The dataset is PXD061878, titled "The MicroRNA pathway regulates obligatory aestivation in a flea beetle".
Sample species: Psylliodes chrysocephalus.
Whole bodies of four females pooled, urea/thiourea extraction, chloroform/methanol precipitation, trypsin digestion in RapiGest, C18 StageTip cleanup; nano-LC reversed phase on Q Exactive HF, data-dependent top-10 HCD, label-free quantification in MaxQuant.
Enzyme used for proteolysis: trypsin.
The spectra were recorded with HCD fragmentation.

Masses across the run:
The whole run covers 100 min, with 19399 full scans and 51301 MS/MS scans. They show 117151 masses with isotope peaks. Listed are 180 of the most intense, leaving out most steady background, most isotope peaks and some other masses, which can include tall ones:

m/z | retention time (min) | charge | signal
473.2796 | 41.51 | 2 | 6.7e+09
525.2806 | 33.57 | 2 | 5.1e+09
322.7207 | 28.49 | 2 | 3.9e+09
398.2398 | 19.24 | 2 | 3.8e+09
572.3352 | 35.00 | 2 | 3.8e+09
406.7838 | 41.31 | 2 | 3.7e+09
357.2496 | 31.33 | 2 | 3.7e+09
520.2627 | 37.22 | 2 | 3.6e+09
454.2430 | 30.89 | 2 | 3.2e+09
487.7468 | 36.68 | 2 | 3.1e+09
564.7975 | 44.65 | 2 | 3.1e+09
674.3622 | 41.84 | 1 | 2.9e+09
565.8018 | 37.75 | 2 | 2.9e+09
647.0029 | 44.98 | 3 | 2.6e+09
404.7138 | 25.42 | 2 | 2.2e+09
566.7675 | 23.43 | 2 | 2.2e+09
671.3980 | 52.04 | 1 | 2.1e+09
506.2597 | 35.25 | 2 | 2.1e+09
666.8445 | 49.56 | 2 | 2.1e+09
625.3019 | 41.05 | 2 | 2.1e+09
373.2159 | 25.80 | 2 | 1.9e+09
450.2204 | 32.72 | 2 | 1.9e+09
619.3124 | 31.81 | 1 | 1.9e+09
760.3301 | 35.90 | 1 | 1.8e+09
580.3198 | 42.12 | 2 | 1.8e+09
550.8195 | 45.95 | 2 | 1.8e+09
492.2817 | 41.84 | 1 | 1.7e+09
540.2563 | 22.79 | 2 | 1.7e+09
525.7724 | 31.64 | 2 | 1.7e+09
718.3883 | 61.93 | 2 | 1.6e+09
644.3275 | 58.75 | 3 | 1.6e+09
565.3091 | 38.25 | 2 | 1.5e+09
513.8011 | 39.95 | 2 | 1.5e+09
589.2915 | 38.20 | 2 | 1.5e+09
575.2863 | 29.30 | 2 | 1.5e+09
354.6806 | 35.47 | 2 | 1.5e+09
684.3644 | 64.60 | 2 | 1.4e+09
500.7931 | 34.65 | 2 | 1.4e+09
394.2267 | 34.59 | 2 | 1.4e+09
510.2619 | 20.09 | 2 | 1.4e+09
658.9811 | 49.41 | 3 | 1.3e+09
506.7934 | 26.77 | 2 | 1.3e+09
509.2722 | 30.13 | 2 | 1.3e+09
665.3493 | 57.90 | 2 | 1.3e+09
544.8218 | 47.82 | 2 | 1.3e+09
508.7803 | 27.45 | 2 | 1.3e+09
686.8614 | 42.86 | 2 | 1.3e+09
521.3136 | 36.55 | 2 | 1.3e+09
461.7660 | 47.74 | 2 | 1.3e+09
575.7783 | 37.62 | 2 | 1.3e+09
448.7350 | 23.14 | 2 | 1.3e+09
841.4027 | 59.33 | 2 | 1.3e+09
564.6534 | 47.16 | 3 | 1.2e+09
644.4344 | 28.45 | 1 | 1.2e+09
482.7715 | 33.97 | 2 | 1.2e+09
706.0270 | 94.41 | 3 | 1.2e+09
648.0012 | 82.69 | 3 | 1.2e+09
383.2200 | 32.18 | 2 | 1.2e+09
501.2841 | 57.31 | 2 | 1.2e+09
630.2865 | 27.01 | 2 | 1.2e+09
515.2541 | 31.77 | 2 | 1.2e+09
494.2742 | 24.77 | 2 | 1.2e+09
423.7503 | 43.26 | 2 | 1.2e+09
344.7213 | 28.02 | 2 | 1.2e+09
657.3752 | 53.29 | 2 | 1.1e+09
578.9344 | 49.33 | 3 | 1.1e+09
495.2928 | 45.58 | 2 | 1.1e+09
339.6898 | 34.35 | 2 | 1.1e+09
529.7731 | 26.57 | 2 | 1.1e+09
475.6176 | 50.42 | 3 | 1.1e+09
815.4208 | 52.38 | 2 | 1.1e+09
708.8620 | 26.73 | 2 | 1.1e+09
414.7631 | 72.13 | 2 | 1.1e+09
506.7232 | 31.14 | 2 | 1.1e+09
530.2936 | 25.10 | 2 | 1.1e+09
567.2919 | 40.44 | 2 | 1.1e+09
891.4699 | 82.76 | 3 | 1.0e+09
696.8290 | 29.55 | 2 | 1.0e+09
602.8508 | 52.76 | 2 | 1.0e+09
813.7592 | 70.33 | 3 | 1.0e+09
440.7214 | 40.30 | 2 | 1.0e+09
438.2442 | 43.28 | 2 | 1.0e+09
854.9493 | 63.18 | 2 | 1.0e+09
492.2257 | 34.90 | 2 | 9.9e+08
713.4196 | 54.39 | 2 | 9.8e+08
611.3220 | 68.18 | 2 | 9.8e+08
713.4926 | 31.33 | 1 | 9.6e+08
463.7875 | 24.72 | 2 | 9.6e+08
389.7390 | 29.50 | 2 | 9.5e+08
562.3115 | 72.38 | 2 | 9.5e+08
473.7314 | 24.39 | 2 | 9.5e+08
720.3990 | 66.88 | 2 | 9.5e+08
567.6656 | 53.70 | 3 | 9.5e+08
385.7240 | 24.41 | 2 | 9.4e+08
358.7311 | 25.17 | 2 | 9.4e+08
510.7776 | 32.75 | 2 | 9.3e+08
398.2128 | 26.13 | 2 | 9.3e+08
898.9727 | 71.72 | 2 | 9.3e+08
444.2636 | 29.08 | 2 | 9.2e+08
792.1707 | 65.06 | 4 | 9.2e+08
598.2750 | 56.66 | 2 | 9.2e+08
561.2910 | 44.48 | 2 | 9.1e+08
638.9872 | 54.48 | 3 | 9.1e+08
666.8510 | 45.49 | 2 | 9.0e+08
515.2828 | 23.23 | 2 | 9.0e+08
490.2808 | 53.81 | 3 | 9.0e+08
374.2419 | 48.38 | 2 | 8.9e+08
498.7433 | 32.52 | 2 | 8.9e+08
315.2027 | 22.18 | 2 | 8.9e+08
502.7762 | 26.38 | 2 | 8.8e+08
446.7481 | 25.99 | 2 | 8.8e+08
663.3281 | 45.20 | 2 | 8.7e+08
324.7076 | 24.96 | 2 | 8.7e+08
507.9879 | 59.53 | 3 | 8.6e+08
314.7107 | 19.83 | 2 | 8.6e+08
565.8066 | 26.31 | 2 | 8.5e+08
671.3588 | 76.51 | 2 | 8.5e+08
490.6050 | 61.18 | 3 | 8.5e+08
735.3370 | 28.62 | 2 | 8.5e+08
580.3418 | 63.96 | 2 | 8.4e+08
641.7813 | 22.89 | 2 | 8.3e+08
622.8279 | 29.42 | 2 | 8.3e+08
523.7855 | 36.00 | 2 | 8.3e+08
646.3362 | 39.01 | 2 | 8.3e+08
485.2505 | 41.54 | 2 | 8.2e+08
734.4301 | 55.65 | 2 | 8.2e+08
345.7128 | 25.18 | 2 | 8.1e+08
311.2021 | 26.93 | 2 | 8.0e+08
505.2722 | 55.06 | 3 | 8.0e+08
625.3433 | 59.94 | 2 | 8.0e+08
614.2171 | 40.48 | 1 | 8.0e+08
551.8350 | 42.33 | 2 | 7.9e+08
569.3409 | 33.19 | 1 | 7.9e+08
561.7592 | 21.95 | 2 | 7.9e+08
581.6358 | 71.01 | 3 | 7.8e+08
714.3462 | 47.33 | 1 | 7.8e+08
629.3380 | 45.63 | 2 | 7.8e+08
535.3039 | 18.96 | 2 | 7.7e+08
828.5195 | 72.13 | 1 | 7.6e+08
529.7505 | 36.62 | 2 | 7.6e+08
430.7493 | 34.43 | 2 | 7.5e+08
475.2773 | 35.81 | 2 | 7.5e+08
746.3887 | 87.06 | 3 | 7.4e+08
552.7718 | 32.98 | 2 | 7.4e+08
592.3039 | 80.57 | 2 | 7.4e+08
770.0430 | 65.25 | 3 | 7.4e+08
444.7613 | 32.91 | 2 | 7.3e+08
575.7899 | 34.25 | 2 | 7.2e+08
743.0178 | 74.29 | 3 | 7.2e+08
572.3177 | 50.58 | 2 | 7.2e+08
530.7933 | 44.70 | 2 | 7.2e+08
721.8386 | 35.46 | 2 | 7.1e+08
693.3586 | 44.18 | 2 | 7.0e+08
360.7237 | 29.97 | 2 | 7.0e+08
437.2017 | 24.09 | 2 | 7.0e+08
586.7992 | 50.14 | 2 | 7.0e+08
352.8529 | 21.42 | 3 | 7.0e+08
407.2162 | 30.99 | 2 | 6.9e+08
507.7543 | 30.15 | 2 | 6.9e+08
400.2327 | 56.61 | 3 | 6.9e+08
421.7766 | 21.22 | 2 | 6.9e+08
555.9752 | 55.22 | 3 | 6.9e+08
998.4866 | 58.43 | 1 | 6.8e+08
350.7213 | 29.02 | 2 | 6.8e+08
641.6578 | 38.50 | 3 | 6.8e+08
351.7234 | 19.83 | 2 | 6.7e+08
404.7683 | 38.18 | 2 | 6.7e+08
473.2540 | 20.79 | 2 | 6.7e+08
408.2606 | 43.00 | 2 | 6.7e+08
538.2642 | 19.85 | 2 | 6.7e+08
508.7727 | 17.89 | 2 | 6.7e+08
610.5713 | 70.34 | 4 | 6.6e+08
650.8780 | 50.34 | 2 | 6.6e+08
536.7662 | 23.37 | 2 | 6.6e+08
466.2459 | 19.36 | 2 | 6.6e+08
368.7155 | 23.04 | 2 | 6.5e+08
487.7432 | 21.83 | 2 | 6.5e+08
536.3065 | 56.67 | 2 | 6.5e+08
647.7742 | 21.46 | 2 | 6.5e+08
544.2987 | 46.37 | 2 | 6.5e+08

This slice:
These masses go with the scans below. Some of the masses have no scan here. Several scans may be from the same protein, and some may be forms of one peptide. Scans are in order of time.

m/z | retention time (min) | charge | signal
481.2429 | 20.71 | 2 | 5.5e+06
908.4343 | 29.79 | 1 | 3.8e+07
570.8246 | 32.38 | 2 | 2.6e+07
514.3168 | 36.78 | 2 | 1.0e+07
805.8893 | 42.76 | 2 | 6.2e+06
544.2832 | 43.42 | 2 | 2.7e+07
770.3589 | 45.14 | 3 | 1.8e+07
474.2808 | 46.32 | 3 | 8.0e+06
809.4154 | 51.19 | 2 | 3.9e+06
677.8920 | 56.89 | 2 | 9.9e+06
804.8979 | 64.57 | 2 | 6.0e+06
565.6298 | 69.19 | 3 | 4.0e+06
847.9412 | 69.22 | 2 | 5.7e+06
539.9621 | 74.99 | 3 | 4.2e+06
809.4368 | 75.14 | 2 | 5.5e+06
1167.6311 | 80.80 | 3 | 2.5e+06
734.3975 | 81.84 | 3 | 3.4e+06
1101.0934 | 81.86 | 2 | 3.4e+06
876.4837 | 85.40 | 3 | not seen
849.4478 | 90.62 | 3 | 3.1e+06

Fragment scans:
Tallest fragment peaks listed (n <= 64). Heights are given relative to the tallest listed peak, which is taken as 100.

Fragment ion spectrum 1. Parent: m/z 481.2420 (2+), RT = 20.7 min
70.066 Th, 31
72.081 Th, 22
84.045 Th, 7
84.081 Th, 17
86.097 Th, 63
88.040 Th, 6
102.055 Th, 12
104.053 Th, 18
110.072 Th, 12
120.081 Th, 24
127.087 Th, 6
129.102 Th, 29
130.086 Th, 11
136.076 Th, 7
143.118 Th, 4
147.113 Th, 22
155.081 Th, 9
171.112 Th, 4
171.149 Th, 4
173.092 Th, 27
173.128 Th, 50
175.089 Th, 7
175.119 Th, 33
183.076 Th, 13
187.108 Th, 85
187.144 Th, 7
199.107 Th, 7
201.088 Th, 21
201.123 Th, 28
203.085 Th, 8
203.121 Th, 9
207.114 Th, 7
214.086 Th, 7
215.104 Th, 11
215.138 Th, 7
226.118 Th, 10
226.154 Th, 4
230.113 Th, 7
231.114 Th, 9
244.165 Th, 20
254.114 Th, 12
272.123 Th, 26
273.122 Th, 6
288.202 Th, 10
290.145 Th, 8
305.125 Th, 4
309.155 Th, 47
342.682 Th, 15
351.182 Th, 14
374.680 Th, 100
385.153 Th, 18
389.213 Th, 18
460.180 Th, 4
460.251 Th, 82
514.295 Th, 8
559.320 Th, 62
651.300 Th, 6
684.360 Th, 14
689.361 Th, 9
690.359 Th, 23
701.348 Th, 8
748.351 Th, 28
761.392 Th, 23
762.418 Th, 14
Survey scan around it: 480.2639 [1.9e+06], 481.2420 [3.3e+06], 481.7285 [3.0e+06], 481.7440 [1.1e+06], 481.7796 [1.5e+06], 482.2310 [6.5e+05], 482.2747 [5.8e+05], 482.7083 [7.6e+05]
What each peak is: 72.081 (immonium V), 84.045 (immonium E-H2O), 88.040 (immonium D), 102.055 (a(1)), 104.053 (immonium M), 173.092 (a(2)), 175.119 (y(1)), 183.076 (b(2)-H2O), 201.088 (b(2)), 254.114 (b(3)-H2O), 272.123 (b(3)), 273.122 (y(2)-NH3), 290.145 (y(2)), 385.153 (b(4)-H2O), 389.213 (y(3)), 460.251 (y(4)), 559.320 (y(5)), 690.359 (y(6)), 761.392 (y(7))
Candidate: EAAMVAVDR
Match confidence: high
From: AAA+ ATPase domain-containing protein (PSYICH_LOCUS7031, A0A9P0CTB0)

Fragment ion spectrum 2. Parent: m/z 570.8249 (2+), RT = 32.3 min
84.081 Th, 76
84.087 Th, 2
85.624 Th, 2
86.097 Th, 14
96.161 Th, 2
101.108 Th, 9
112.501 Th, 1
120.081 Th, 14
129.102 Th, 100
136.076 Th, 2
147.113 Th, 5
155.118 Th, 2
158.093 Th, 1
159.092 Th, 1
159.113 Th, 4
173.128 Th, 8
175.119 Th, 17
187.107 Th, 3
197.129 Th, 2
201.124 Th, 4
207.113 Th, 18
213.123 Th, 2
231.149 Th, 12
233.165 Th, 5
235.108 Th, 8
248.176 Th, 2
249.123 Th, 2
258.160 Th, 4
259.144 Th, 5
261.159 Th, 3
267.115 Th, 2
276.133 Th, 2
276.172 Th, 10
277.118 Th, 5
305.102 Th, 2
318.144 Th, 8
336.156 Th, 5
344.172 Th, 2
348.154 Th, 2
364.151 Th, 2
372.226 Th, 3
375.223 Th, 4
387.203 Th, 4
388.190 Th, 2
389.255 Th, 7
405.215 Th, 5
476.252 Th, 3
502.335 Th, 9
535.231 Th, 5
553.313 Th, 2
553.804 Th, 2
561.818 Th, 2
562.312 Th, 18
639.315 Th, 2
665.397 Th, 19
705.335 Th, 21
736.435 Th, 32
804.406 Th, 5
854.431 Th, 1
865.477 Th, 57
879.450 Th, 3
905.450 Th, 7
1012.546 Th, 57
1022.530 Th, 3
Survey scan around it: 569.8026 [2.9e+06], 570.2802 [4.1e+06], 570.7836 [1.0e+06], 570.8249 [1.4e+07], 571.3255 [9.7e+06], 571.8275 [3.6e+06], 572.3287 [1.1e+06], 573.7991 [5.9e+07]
What each peak is: 84.081 (immonium K-NH3), 86.097 (immonium L/I), 101.108 (a(1)), 120.081 (immonium F), 129.102 (y(1)-H2O), 136.076 (immonium Y), 147.113 (y(1)), 248.176 (a(2)), 258.160 (b(2)-H2O), 259.144 (b(2)-NH3), 276.172 (b(2)), 372.226 (b(3)-NH3), 389.255 (b(3)), 561.818 (precursor-H2O++), 562.312 (precursor-NH3++), 865.477 (y(7)), 1012.546 (y(8))
Candidate: KFLKAQYDK
Match confidence: low
From: Leucine-rich repeat-containing protein 27 (PSYICH_LOCUS3619, A0A9P0CN22), if the peptide is right

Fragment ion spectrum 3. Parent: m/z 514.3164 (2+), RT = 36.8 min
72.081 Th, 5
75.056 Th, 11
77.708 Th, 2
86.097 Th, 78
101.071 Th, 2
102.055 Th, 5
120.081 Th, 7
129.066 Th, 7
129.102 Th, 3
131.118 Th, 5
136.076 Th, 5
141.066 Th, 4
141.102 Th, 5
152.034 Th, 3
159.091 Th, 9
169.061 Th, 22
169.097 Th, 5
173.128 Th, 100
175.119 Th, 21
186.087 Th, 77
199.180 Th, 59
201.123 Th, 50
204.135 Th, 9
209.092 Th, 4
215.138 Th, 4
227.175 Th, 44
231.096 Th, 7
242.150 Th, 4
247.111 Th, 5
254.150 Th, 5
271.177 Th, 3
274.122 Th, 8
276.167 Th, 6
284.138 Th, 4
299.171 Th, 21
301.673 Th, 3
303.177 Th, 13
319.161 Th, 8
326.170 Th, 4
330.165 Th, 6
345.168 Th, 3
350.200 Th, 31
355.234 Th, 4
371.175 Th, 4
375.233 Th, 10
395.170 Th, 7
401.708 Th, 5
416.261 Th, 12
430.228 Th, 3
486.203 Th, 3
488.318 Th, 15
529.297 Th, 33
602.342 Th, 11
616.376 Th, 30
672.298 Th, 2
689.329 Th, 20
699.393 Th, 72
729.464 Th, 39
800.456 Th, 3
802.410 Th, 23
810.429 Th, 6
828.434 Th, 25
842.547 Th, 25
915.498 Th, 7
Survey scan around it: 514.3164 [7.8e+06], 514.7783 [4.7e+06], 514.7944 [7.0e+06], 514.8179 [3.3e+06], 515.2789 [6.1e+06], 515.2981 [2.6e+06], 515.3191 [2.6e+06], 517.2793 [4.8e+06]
What each peak is: 72.081 (immonium V), 86.097 (immonium L/I), 101.071 (immonium Q), 169.061 (b(2)-NH3), 175.119 (y(1)), 186.087 (b(2)), 271.177 (a(3)), 276.167 (y(2)), 299.171 (b(3)), 355.234 (int(QIL)), 375.233 (y(3)), 488.318 (y(4)), 616.376 (y(5)), 729.464 (y(6)), 842.547 (y(7))
Candidate: GQILQIVTR
Match confidence: high
From: AAA+ ATPase domain-containing protein (PSYICH_LOCUS7031, A0A9P0CTB0)
Another precursor seems to contribute: SIEPWLQR, 2+, precursor 514.78. Ions: 201.123 (b(2)), 303.177 (y(2)), 330.165 (b(3)), 416.261 (y(3)), 602.342 (y(4)), 699.393 (y(5)), 828.434 (y(6))

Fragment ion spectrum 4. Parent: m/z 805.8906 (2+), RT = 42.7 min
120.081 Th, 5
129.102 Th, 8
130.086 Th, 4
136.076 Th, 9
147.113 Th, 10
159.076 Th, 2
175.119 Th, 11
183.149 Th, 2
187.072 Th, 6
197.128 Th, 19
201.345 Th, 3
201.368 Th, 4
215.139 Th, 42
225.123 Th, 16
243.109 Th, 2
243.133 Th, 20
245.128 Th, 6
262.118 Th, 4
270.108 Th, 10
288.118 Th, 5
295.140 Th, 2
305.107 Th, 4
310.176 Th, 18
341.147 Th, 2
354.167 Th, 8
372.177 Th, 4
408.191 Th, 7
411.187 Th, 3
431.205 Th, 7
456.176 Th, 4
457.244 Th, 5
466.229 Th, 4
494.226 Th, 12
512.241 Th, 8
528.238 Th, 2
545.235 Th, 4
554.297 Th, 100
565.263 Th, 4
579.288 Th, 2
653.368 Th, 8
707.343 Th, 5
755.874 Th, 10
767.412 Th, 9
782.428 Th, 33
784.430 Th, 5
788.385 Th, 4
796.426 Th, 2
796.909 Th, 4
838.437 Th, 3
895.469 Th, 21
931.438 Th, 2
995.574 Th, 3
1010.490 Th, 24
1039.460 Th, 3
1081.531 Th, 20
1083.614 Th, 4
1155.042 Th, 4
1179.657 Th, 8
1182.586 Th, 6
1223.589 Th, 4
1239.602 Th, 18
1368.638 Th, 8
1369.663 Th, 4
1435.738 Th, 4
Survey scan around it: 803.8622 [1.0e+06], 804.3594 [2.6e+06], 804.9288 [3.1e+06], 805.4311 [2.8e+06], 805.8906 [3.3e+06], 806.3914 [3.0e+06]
What each peak is: 120.081 (immonium F), 129.102 (y(1)-H2O), 130.086 (y(1)-NH3), 136.076 (immonium Y), 147.113 (y(1)), 159.076 (int(GT)), 187.072 (int(EG)), 197.128 (int(VP)), 215.139 (a(2)), 225.123 (b(2)-H2O), 243.109 (int(GAN)), 243.133 (b(2)), 245.128 (int(PF)), 270.108 (int(EGT-H2O)), 288.118 (int(EGT)), 310.176 (y(2)), 354.167 (b(3)-H2O), 372.177 (b(3)), 408.191 (int(PFY)), 411.187 (b(4)-H2O), 457.244 (y(3)), 512.241 (b(5)-H2O), 554.297 (y(4)), 653.368 (y(5)), 767.412 (y(6)), 838.437 (y(7)), 895.469 (y(8)), 1010.490 (y(9)), 1039.460 (b(11)-H2O), 1081.531 (y(10)), 1182.586 (y(11)), 1239.602 (y(12)), 1368.638 (y(13))
Candidate: ELEGTADGANVPFYK
Match confidence: high
From: Peptidase C45 hydrolase domain-containing protein (PSYICH_LOCUS11954, A0A9P0DAF0)

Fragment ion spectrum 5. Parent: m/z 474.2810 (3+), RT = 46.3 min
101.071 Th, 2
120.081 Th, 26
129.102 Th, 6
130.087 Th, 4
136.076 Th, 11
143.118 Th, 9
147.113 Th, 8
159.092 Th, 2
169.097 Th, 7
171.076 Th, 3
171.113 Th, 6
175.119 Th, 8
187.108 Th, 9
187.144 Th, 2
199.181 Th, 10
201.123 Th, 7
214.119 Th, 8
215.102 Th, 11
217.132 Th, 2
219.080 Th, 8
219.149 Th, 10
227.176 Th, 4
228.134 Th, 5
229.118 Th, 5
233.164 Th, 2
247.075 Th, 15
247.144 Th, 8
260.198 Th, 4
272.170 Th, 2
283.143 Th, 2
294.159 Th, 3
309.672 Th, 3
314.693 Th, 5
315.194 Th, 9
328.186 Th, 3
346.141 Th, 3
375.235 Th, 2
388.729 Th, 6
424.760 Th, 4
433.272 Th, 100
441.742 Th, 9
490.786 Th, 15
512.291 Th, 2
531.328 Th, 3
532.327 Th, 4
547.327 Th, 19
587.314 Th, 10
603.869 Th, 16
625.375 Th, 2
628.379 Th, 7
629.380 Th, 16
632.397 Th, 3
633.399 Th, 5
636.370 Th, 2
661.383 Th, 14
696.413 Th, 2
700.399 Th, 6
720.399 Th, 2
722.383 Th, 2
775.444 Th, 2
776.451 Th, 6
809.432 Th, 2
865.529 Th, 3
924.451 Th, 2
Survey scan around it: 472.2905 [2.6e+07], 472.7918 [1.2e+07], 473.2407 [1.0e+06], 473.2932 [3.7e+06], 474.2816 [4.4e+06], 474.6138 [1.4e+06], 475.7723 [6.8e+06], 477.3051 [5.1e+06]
What each peak is: 143.118 (int(AV-CO)), 169.097 (int(PA)), 171.113 (int(AV)), 175.119 (y(1)), 187.108 (a(2)), 199.181 (int(II-CO)), 201.123 (int(DI-CO)), 215.102 (b(2)), 227.176 (int(II)), 229.118 (int(DI)), 328.186 (b(3)), 424.760 (y(8)-NH3++), 433.272 (y(8)++), 490.786 (y(9)++), 547.327 (y(10)++), 603.869 (y(11)++), 661.383 (y(12)++), 865.529 (y(8))
Candidate: VDIIDPAVLRPGR
Match confidence: high
From: AAA+ ATPase domain-containing protein (PSYICH_LOCUS7031, A0A9P0CTB0)

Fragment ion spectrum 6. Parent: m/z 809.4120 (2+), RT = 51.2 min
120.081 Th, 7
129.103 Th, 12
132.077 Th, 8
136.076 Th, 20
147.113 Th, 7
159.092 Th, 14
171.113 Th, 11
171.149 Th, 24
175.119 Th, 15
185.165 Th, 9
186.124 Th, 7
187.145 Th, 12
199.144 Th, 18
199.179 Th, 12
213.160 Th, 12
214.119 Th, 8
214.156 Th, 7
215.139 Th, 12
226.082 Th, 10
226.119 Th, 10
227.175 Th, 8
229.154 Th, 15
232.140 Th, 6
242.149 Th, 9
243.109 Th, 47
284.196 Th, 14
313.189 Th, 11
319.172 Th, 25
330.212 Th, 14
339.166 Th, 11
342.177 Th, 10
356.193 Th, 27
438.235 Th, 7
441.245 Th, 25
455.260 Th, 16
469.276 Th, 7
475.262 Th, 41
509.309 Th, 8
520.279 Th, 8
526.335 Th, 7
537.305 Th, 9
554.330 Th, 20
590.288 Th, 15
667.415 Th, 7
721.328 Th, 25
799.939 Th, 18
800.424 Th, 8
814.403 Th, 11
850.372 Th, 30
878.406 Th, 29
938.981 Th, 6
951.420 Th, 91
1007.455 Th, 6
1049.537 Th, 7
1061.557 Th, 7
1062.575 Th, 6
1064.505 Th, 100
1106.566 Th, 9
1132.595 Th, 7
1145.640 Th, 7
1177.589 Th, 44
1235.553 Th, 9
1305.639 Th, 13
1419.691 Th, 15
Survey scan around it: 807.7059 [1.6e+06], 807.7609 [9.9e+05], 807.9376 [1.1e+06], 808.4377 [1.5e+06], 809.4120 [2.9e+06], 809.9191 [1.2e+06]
What each peak is: 171.149 (a(2)), 175.119 (y(1)), 186.124 (int(VN-CO)), 187.145 (int(LT-CO)), 199.144 (b(2)), 199.179 (int(LL-CO)), 214.119 (int(VN)), 214.156 (int(QL-CO)), 215.139 (int(LT)), 227.175 (int(LL)), 232.140 (y(2)), 242.149 (int(QL)), 243.109 (int(NQ)), 313.189 (b(3)), 319.172 (y(3)), 342.177 (int(VNQ)), 356.193 (int(NQL)), 441.245 (b(4)), 455.260 (int(VNQL)), 469.276 (int(NQLL)), 475.262 (y(5)), 526.335 (a(5)), 537.305 (b(5)-NH3), 554.330 (b(5)), 590.288 (y(6)), 667.415 (b(6)), 721.328 (y(7)), 850.372 (y(8)), 951.420 (y(9)), 1064.505 (y(10)), 1177.589 (y(11)), 1305.639 (y(12)), 1419.691 (y(13))
Candidate: VVNQLLTEMDGVSGR
Match confidence: fairly high
From: AAA+ ATPase domain-containing protein (PSYICH_LOCUS7031, A0A9P0CTB0)

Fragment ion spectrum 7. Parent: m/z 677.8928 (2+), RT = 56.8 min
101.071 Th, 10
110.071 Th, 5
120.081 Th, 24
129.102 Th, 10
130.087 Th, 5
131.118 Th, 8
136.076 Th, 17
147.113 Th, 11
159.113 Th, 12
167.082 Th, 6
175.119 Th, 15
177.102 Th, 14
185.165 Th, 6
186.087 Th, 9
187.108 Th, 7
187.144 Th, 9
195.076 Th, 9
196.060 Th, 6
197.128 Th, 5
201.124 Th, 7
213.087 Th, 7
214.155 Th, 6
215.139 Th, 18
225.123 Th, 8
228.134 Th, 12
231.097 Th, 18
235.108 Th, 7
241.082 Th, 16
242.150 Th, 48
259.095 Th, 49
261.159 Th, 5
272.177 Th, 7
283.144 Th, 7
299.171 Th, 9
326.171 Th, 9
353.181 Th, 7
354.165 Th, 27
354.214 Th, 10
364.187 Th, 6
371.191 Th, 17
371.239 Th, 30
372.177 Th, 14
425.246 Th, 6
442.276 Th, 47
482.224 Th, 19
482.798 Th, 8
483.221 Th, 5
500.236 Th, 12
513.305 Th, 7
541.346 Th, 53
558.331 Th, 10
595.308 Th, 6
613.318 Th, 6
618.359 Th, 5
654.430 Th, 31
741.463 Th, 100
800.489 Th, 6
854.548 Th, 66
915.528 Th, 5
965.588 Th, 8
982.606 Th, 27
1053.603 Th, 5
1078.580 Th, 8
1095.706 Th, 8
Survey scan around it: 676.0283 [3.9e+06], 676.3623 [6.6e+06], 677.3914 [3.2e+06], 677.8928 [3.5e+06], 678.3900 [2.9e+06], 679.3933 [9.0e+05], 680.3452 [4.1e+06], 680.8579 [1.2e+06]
What each peak is: 101.071 (immonium Q), 175.119 (y(1)), 197.128 (int(PV)), 201.124 (int(LS)), 214.155 (int(LQ-CO)), 231.097 (a(2)), 241.082 (b(2)-H2O), 242.150 (int(LQ)), 259.095 (b(2)), 353.181 (int(ELQ-H2O)), 354.165 (b(3)-H2O), 354.214 (y(3)-NH3), 371.191 (int(ELQ)), 371.239 (y(3)), 372.177 (b(3)), 442.276 (y(4)), 482.224 (b(4)-H2O), 482.798 (y(9)-H2O++), 500.236 (b(4)), 541.346 (y(5)), 595.308 (b(5)-H2O), 613.318 (b(5)), 654.430 (y(6)), 741.463 (y(7)), 854.548 (y(8)), 965.588 (y(9)-NH3), 982.606 (y(9))
Candidate: EELQLSIVAPVR isolated at M+1
Match confidence: high
From: AAA+ ATPase domain-containing protein (PSYICH_LOCUS7031, A0A9P0CTB0)

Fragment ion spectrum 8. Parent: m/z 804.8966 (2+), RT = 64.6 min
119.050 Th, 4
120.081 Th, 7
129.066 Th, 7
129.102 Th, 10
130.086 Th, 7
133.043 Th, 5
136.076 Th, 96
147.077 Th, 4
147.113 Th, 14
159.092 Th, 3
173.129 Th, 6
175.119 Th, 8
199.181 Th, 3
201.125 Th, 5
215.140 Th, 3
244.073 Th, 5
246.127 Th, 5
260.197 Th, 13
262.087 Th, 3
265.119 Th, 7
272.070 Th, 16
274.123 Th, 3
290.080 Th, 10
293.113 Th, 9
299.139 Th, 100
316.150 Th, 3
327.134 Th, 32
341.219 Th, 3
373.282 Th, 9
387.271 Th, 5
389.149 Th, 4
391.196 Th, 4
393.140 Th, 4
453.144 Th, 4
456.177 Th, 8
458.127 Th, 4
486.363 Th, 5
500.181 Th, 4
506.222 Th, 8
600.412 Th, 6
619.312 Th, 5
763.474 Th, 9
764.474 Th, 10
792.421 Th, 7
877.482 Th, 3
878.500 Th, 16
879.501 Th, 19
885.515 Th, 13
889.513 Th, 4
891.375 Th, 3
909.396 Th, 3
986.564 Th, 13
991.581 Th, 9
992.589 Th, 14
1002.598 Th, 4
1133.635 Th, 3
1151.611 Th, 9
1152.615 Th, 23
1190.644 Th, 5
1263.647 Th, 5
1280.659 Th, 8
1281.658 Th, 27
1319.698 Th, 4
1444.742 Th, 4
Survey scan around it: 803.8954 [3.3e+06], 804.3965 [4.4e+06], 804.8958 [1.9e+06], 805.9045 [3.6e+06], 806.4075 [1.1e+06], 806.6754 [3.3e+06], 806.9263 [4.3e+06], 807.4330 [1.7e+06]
What each peak is: 120.081 (immonium F), 133.043 (immonium C(cam)), 175.119 (y(1)), 262.087 (a(2)), 272.070 (b(2)-H2O), 290.080 (b(2)), 387.271 (y(3)), 885.515 (y(9)), 986.564 (y(10)), 1133.635 (y(11)), 1190.644 (y(12)), 1319.698 (y(13))
Candidate: EC(cam)EGFTGADLAALVR
Match confidence: fairly high
From: AAA+ ATPase domain-containing protein (PSYICH_LOCUS7031, A0A9P0CTB0)

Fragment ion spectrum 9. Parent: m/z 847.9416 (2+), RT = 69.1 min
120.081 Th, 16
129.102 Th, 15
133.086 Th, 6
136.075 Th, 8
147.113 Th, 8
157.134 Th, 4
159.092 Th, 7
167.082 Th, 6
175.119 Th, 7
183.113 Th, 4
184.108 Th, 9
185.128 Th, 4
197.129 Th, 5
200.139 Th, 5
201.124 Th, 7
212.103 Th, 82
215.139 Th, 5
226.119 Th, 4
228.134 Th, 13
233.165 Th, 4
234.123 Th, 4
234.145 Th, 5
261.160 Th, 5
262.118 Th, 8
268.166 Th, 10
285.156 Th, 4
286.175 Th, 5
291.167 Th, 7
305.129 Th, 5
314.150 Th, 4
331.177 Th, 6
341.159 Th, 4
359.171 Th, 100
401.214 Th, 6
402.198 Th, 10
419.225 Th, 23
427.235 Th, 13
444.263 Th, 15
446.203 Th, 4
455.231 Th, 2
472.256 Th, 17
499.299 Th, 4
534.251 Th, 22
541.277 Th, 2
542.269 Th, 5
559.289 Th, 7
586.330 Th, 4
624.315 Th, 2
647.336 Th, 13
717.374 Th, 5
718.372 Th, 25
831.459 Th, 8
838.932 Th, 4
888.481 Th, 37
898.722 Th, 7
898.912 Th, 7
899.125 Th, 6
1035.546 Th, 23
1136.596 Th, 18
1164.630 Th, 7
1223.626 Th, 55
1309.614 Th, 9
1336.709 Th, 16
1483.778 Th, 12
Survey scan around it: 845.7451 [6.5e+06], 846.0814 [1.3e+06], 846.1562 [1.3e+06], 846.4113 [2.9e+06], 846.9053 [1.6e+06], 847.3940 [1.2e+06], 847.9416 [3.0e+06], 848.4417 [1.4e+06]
What each peak is: 120.081 (immonium F), 129.102 (y(1)-H2O), 147.113 (y(1)), 157.134 (int(LA-CO)), 183.113 (int(IS-H2O)), 184.108 (a(2)), 185.128 (int(LA)), 201.124 (int(IS)), 212.103 (b(2)), 233.165 (int(FI-CO)), 234.123 (int(NF-CO)), 234.145 (y(2)), 261.160 (int(FI)), 262.118 (int(NF)), 291.167 (y(3)), 331.177 (a(3)), 341.159 (b(3)-H2O), 359.171 (b(3)), 401.214 (y(4)-H2O), 402.198 (y(4)-NH3), 419.225 (y(4)), 444.263 (a(4)), 455.231 (b(4)-NH3), 472.256 (b(4)), 534.251 (y(5)), 541.277 (b(5)-H2O), 559.289 (b(5)), 647.336 (y(6)), 718.372 (y(7)), 831.459 (y(8)), 838.932 (precursor-H2O++), 888.481 (y(9)), 1035.546 (y(10)), 1136.596 (y(11)), 1223.626 (y(12)), 1336.709 (y(13)), 1483.778 (y(14))
Candidate: PNFISTFGLAIDQGSK
Match confidence: fairly high
From: Uncharacterized protein (PSYICH_LOCUS13079, A0A9P0DBH1)

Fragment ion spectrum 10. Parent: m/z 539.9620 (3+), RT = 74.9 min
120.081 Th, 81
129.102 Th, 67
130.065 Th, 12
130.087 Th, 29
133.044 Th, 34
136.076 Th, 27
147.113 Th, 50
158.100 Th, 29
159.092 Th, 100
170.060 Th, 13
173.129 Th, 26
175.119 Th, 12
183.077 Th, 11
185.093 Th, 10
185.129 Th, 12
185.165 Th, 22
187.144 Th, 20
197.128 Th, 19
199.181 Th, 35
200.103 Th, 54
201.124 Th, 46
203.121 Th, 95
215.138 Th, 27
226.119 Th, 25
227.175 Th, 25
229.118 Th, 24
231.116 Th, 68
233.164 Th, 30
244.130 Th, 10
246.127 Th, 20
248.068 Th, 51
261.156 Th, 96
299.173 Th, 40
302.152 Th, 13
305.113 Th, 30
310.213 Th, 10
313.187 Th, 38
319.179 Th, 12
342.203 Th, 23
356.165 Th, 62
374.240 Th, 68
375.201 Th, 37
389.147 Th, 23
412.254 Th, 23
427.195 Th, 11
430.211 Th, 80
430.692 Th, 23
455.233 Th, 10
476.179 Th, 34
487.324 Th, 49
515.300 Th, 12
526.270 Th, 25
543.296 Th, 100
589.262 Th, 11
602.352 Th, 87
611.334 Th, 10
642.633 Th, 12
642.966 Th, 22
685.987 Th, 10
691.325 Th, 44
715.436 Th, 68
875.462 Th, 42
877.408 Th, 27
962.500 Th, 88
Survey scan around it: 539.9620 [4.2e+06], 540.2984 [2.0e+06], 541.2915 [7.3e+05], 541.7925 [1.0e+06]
What each peak is: 129.102 (y(1)-H2O), 130.087 (y(1)-NH3), 133.044 (immonium C(cam)), 147.113 (y(1)), 173.129 (int(IS-CO)), 199.181 (int(LI-CO)), 200.103 (int(AQ)), 201.124 (int(IS)), 203.121 (a(2)), 227.175 (int(LI)), 229.118 (int(LD)), 231.116 (b(2)), 244.130 (y(2)-NH3), 248.068 (int(SC(cam))), 261.156 (y(2)), 299.173 (int(VAQ)), 302.152 (b(3)), 313.187 (int(AQL)), 342.203 (int(LDI)), 374.240 (y(3)), 389.147 (int(C(cam)LD)), 412.254 (int(VAQL)), 430.211 (b(4)), 476.179 (int(SC(cam)LD)), 487.324 (y(4)), 515.300 (a(5)), 526.270 (b(5)-NH3), 543.296 (b(5)), 602.352 (y(5)), 715.436 (y(6)), 875.462 (y(7)), 962.500 (y(8))
Candidate: MVAQLISC(cam)LDILNK
Match confidence: high
From: AAA+ ATPase domain-containing protein (PSYICH_LOCUS7031, A0A9P0CTB0)

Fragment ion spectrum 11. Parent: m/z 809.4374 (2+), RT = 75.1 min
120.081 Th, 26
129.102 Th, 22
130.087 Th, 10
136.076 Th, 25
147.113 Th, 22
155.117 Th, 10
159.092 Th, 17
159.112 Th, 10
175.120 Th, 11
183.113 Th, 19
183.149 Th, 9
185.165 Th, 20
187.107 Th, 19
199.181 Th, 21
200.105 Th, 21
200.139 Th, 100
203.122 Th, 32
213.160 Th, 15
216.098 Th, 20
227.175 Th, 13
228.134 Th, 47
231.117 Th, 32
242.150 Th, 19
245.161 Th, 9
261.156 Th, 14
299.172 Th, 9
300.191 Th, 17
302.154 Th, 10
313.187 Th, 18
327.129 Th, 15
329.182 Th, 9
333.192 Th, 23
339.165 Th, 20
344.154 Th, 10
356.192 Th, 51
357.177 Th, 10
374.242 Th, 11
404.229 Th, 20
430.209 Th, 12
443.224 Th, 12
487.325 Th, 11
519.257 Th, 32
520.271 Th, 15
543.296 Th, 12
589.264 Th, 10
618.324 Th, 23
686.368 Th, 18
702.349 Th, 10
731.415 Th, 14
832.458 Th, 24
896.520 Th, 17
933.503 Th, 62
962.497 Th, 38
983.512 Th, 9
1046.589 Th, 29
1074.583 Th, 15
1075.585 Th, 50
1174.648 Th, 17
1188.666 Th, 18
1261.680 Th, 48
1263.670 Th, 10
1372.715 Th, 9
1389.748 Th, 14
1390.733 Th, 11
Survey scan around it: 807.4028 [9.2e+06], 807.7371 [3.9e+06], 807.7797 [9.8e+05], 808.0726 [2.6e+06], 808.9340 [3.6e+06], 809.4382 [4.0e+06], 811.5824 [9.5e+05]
Same neutral mass as scan 10, at another charge and at about the same time. Shared peaks include that scan's b(3), b(4), b(5), y(1), y(2), y(3), y(4) and y(8).
What each peak is: 129.102 (y(1)-H2O), 130.087 (y(1)-NH3), 147.113 (y(1)), 203.122 (a(2)), 231.117 (b(2)), 261.156 (y(2)), 299.172 (int(VAQ)), 302.154 (b(3)), 313.187 (int(AQL)), 374.242 (y(3)), 430.209 (b(4)), 487.325 (y(4)), 543.296 (b(5)), 962.497 (y(8)), 1075.585 (y(9)), 1188.666 (y(10))
Candidate: MVAQLISC(cam)LDILNK
Match confidence: high
From: AAA+ ATPase domain-containing protein (PSYICH_LOCUS7031, A0A9P0CTB0)
Another precursor seems to contribute: NLQSQITTLVDAWK, 2+, precursor 808.94. Ions: 228.134 (b(2)), 333.192 (y(2)), 356.192 (b(3)), 404.229 (y(3)), 443.224 (b(4)), 519.257 (y(4)), 618.324 (y(5)), 832.458 (y(7)), 933.503 (y(8)), 1046.589 (y(9)), 1174.648 (y(10)), 1261.680 (y(11))

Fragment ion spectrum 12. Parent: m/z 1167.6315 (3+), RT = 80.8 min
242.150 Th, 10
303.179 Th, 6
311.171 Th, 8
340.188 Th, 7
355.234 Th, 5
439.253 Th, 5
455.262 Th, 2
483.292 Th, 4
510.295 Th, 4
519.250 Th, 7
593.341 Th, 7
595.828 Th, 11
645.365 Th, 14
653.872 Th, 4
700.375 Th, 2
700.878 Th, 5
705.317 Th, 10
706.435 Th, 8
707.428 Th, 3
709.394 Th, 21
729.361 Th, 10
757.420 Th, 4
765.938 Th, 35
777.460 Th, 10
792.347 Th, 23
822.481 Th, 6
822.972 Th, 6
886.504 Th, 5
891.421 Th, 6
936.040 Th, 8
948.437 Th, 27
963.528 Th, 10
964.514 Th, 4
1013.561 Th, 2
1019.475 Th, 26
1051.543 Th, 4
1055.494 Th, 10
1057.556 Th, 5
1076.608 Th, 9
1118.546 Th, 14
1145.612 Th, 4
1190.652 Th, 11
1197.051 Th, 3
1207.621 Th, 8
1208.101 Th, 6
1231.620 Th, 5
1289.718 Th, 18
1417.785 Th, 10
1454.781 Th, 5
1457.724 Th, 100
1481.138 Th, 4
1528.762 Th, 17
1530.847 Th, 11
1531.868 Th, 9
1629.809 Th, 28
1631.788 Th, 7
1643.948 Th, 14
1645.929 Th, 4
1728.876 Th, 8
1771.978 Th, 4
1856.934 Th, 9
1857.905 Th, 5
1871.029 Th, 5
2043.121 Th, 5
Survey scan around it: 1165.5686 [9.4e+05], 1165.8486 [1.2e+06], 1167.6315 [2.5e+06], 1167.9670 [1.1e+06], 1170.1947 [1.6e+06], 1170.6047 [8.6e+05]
What each peak is: 242.150 (int(QL)), 303.179 (y(2)), 340.188 (int(PEL)), 355.234 (int(QLI)), 439.253 (int(PELV)), 455.262 (int(LNVQ)), 483.292 (int(QLIQ)), 510.295 (int(PELVA)), 519.250 (y(4)), 593.341 (b(6)), 595.828 (b(12)++), 645.365 (b(13)++), 700.878 (b(14)-NH3++), 705.317 (y(6)), 706.435 (b(7)), 709.394 (b(14)++), 729.361 (y(14)++), 757.420 (b(15)-NH3++), 765.938 (b(15)++), 777.460 (b(8)), 792.347 (y(7)), 822.481 (b(16)++), 886.504 (b(17)++), 891.421 (y(8)), 936.040 (b(18)++), 948.437 (y(9)), 963.528 (b(10)), 1013.561 (b(20)-NH3++), 1019.475 (y(10)), 1076.608 (b(11)), 1118.546 (y(11)), 1190.652 (b(12)), 1231.620 (y(12)), 1289.718 (b(13)), 1417.785 (b(14)), 1457.724 (y(14)), 1528.762 (y(15)), 1530.847 (b(15)), 1629.809 (y(16)), 1643.948 (b(16)), 1728.876 (y(17)), 1856.934 (y(18))
Candidate: SLLAHAIAGELNVQLIQVTAPELVAGVSGESEQR isolated at M+1
Match confidence: high
From: AAA+ ATPase domain-containing protein (PSYICH_LOCUS7031, A0A9P0CTB0)

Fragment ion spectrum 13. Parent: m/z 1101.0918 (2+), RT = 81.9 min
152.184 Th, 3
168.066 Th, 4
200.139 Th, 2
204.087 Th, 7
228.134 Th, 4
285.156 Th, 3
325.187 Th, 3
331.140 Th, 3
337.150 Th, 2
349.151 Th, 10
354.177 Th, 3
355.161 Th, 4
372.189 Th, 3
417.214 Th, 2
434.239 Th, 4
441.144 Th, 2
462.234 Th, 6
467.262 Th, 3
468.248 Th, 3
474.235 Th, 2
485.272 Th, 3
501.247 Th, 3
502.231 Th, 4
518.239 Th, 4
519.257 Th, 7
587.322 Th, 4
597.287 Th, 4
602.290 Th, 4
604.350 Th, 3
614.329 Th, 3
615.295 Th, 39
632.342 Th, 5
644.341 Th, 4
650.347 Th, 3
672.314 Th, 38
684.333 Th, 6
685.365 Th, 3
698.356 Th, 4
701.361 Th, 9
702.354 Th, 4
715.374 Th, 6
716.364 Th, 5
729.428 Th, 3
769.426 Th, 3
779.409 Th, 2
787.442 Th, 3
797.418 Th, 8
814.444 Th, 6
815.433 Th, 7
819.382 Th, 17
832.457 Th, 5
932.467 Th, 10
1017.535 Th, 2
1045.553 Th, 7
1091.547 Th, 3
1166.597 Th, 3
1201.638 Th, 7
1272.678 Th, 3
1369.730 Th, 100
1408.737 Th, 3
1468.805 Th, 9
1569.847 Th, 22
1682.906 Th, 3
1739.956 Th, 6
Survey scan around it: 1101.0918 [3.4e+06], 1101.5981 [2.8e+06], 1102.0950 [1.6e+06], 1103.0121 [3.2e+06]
What each peak is: 200.139 (int(NL-CO)), 228.134 (int(NL)), 285.156 (int(NLG)), 325.187 (int(VPAG)), 331.140 (b(3)-H2O), 349.151 (b(3)), 372.189 (int(SNLG)), 434.239 (a(4)), 462.234 (b(4)), 501.247 (b(5)-H2O), 502.231 (b(5)-NH3), 518.239 (y(5)), 519.257 (b(5)), 604.350 (a(6)), 614.329 (b(6)-H2O), 615.295 (y(6)), 632.342 (b(6)), 672.314 (y(7)), 685.365 (y(14)++), 715.374 (b(7)-H2O), 716.364 (b(7)-NH3), 814.444 (b(8)-H2O), 815.433 (b(8)-NH3), 819.382 (y(8)), 832.457 (b(8)), 932.467 (y(9)), 1045.553 (y(10)), 1201.638 (y(12)), 1272.678 (y(13)), 1369.730 (y(14)), 1468.805 (y(15)), 1569.847 (y(16)), 1739.956 (y(18))
Candidate: FSNLGITVPAGVLLFGPPGC(cam)GK
Match confidence: high
From: AAA+ ATPase domain-containing protein (PSYICH_LOCUS7031, A0A9P0CTB0)

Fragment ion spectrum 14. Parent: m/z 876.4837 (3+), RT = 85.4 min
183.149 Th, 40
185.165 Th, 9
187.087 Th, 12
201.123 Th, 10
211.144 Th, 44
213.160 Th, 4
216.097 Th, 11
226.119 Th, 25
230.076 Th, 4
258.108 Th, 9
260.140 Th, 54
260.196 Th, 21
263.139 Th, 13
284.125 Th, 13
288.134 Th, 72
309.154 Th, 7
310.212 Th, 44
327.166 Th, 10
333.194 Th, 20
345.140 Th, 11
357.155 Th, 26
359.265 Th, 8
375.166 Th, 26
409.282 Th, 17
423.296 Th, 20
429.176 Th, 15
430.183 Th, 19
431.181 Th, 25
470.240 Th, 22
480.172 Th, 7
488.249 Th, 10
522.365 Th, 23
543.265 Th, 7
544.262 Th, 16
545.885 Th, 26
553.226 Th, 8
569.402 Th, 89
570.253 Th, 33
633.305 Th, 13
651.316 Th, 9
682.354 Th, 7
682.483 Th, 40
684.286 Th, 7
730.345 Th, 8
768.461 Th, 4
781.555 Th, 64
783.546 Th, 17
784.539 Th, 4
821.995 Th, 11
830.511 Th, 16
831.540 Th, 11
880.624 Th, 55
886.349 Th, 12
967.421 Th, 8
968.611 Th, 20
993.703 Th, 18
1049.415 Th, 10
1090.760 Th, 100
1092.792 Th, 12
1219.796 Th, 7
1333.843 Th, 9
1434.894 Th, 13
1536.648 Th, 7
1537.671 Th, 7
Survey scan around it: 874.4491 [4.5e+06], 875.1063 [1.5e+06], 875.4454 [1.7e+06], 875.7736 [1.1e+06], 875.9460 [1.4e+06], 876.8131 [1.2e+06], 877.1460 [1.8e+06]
What each peak is: 183.149 (int(PL-CO)), 185.165 (int(LV-CO)), 201.123 (int(SL)), 211.144 (int(PL)), 213.160 (int(LV)), 216.097 (int(TN)), 226.119 (int(PQ)), 230.076 (int(DN)), 260.140 (a(2)), 260.196 (y(2)), 288.134 (b(2)), 309.154 (int(PQT-H2O)), 310.212 (int(PLV)), 327.166 (int(PQT)), 345.140 (int(TNE)), 357.155 (b(3)-H2O), 359.265 (y(3)), 375.166 (b(3)), 409.282 (int(PLVV)), 423.296 (int(VLPL)), 470.240 (b(4)-H2O), 480.172 (int(YSDN)), 488.249 (b(4)), 522.365 (int(PLVVL)), 545.885 (y(10)++), 569.402 (y(5)), 570.253 (int(PQTNE)), 633.305 (b(5)-H2O), 651.316 (b(5)), 682.483 (y(6)), 781.555 (y(7)), 821.995 (y(15)-NH3++), 830.511 (y(15)++), 880.624 (y(8)), 967.421 (b(8)), 993.703 (y(9)), 1090.760 (y(10)), 1219.796 (y(11)), 1333.843 (y(12)), 1434.894 (y(13)), 1536.648 (b(13))
Candidate: TWSLYSDNPQTNEPLVVLPLVLK isolated at M+1
Match confidence: fairly high
From: Peptidase C45 hydrolase domain-containing protein (PSYICH_LOCUS11954, A0A9P0DAF0)

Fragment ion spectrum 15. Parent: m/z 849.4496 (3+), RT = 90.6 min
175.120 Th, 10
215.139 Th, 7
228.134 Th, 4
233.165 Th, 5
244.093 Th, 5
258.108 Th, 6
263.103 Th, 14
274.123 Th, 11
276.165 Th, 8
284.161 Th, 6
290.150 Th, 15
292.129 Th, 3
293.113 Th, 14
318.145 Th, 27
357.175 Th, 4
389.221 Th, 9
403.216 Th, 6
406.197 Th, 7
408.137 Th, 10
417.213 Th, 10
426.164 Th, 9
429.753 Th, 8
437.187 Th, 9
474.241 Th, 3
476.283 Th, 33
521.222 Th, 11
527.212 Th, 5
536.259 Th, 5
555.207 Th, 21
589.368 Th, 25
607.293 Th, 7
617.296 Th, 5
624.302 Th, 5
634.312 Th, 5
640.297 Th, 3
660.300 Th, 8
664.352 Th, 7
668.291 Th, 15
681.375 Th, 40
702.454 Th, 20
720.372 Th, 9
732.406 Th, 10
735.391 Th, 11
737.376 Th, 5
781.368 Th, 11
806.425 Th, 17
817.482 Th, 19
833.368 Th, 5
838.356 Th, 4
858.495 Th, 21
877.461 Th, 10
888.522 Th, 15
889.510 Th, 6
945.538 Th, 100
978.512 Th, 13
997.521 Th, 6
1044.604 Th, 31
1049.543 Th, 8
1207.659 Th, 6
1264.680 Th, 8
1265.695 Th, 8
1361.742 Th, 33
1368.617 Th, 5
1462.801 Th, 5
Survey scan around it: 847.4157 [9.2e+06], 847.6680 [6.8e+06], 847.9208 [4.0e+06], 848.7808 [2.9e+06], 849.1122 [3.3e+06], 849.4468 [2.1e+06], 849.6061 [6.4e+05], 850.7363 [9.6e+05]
What each peak is: 175.120 (y(1)), 215.139 (int(TL)), 228.134 (int(VGA)), 244.093 (int(GAD)), 263.103 (b(2)), 276.165 (y(2)), 293.113 (int(YE)), 318.145 (int(PGY)), 357.175 (int(GADL)), 403.216 (int(STLT)), 406.197 (int(YEI)), 408.137 (int(DYE)), 417.213 (int(PGYV)), 426.164 (b(3)), 476.283 (y(4)), 521.222 (int(DYEI)), 527.212 (a(4)), 555.207 (b(4)), 589.368 (y(5)), 640.297 (a(5)), 668.291 (b(5)), 681.375 (y(13)++), 702.454 (y(6)), 781.368 (b(6)), 817.482 (y(7)), 888.522 (y(8)), 945.538 (y(9)), 1044.604 (y(10)), 1207.659 (y(11)), 1264.680 (y(12)), 1361.742 (y(13)), 1462.801 (y(14))
Candidate: FDYEILSTLTPGYVGADLISLTR isolated at M+2
Match confidence: high
From: AAA+ ATPase domain-containing protein (PSYICH_LOCUS7031, A0A9P0CTB0)

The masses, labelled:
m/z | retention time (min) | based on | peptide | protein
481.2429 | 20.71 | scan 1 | EAAMVAVDR | AAA+ ATPase domain-containing protein (A0A9P0CTB0)
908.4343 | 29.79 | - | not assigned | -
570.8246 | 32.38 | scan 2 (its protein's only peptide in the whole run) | KFLKAQYDK (only a guess) | Leucine-rich repeat-containing protein 27 (A0A9P0CN22), if the peptide is right (rests on one peptide)
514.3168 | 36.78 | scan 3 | GQILQIVTR | AAA+ ATPase domain-containing protein (A0A9P0CTB0)
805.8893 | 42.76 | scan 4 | ELEGTADGANVPFYK | Peptidase C45 hydrolase domain-containing protein (A0A9P0DAF0)
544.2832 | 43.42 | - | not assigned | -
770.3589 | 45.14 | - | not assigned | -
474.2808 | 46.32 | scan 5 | VDIIDPAVLRPGR | AAA+ ATPase domain-containing protein (A0A9P0CTB0)
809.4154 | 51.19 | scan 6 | VVNQLLTEMDGVSGR | AAA+ ATPase domain-containing protein (A0A9P0CTB0)
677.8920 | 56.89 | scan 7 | EELQLSIVAPVR isolated at M+1 | AAA+ ATPase domain-containing protein (A0A9P0CTB0)
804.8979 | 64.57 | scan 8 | EC(cam)EGFTGADLAALVR | AAA+ ATPase domain-containing protein (A0A9P0CTB0)
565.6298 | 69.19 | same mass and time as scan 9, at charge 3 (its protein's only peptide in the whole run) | PNFISTFGLAIDQGSK | Uncharacterized protein (A0A9P0DBH1) (rests on one peptide)
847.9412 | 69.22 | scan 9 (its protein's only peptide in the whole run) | PNFISTFGLAIDQGSK | Uncharacterized protein (A0A9P0DBH1) (rests on one peptide)
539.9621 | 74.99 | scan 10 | MVAQLISC(cam)LDILNK | AAA+ ATPase domain-containing protein (A0A9P0CTB0)
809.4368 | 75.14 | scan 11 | MVAQLISC(cam)LDILNK | AAA+ ATPase domain-containing protein (A0A9P0CTB0)
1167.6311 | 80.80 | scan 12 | SLLAHAIAGELNVQLIQVTAPELVAGVSGESEQR isolated at M+1 | AAA+ ATPase domain-containing protein (A0A9P0CTB0)
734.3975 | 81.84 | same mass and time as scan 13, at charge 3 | FSNLGITVPAGVLLFGPPGC(cam)GK | AAA+ ATPase domain-containing protein (A0A9P0CTB0)
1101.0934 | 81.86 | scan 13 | FSNLGITVPAGVLLFGPPGC(cam)GK | AAA+ ATPase domain-containing protein (A0A9P0CTB0)
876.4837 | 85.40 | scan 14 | TWSLYSDNPQTNEPLVVLPLVLK isolated at M+1 | Peptidase C45 hydrolase domain-containing protein (A0A9P0DAF0)
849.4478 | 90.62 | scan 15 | FDYEILSTLTPGYVGADLISLTR isolated at M+2 | AAA+ ATPase domain-containing protein (A0A9P0CTB0)

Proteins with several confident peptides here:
- Scans 1, 3, 5, 6, 7, 8, 10, 11, 12, 13 and 15: 10 peptides of AAA+ ATPase domain-containing protein (PSYICH_LOCUS7031, A0A9P0CTB0). These scans cover residues 241-274, 313-326, 370-378, 386-417, 585-596, 601-622, 695-709, 721-733 and 778-792 of its 861 residues.
- Scans 4 and 14: 2 peptides of Peptidase C45 hydrolase domain-containing protein (PSYICH_LOCUS11954, A0A9P0DAF0). These scans cover residues 86-100 and 367-389 of its 393 residues.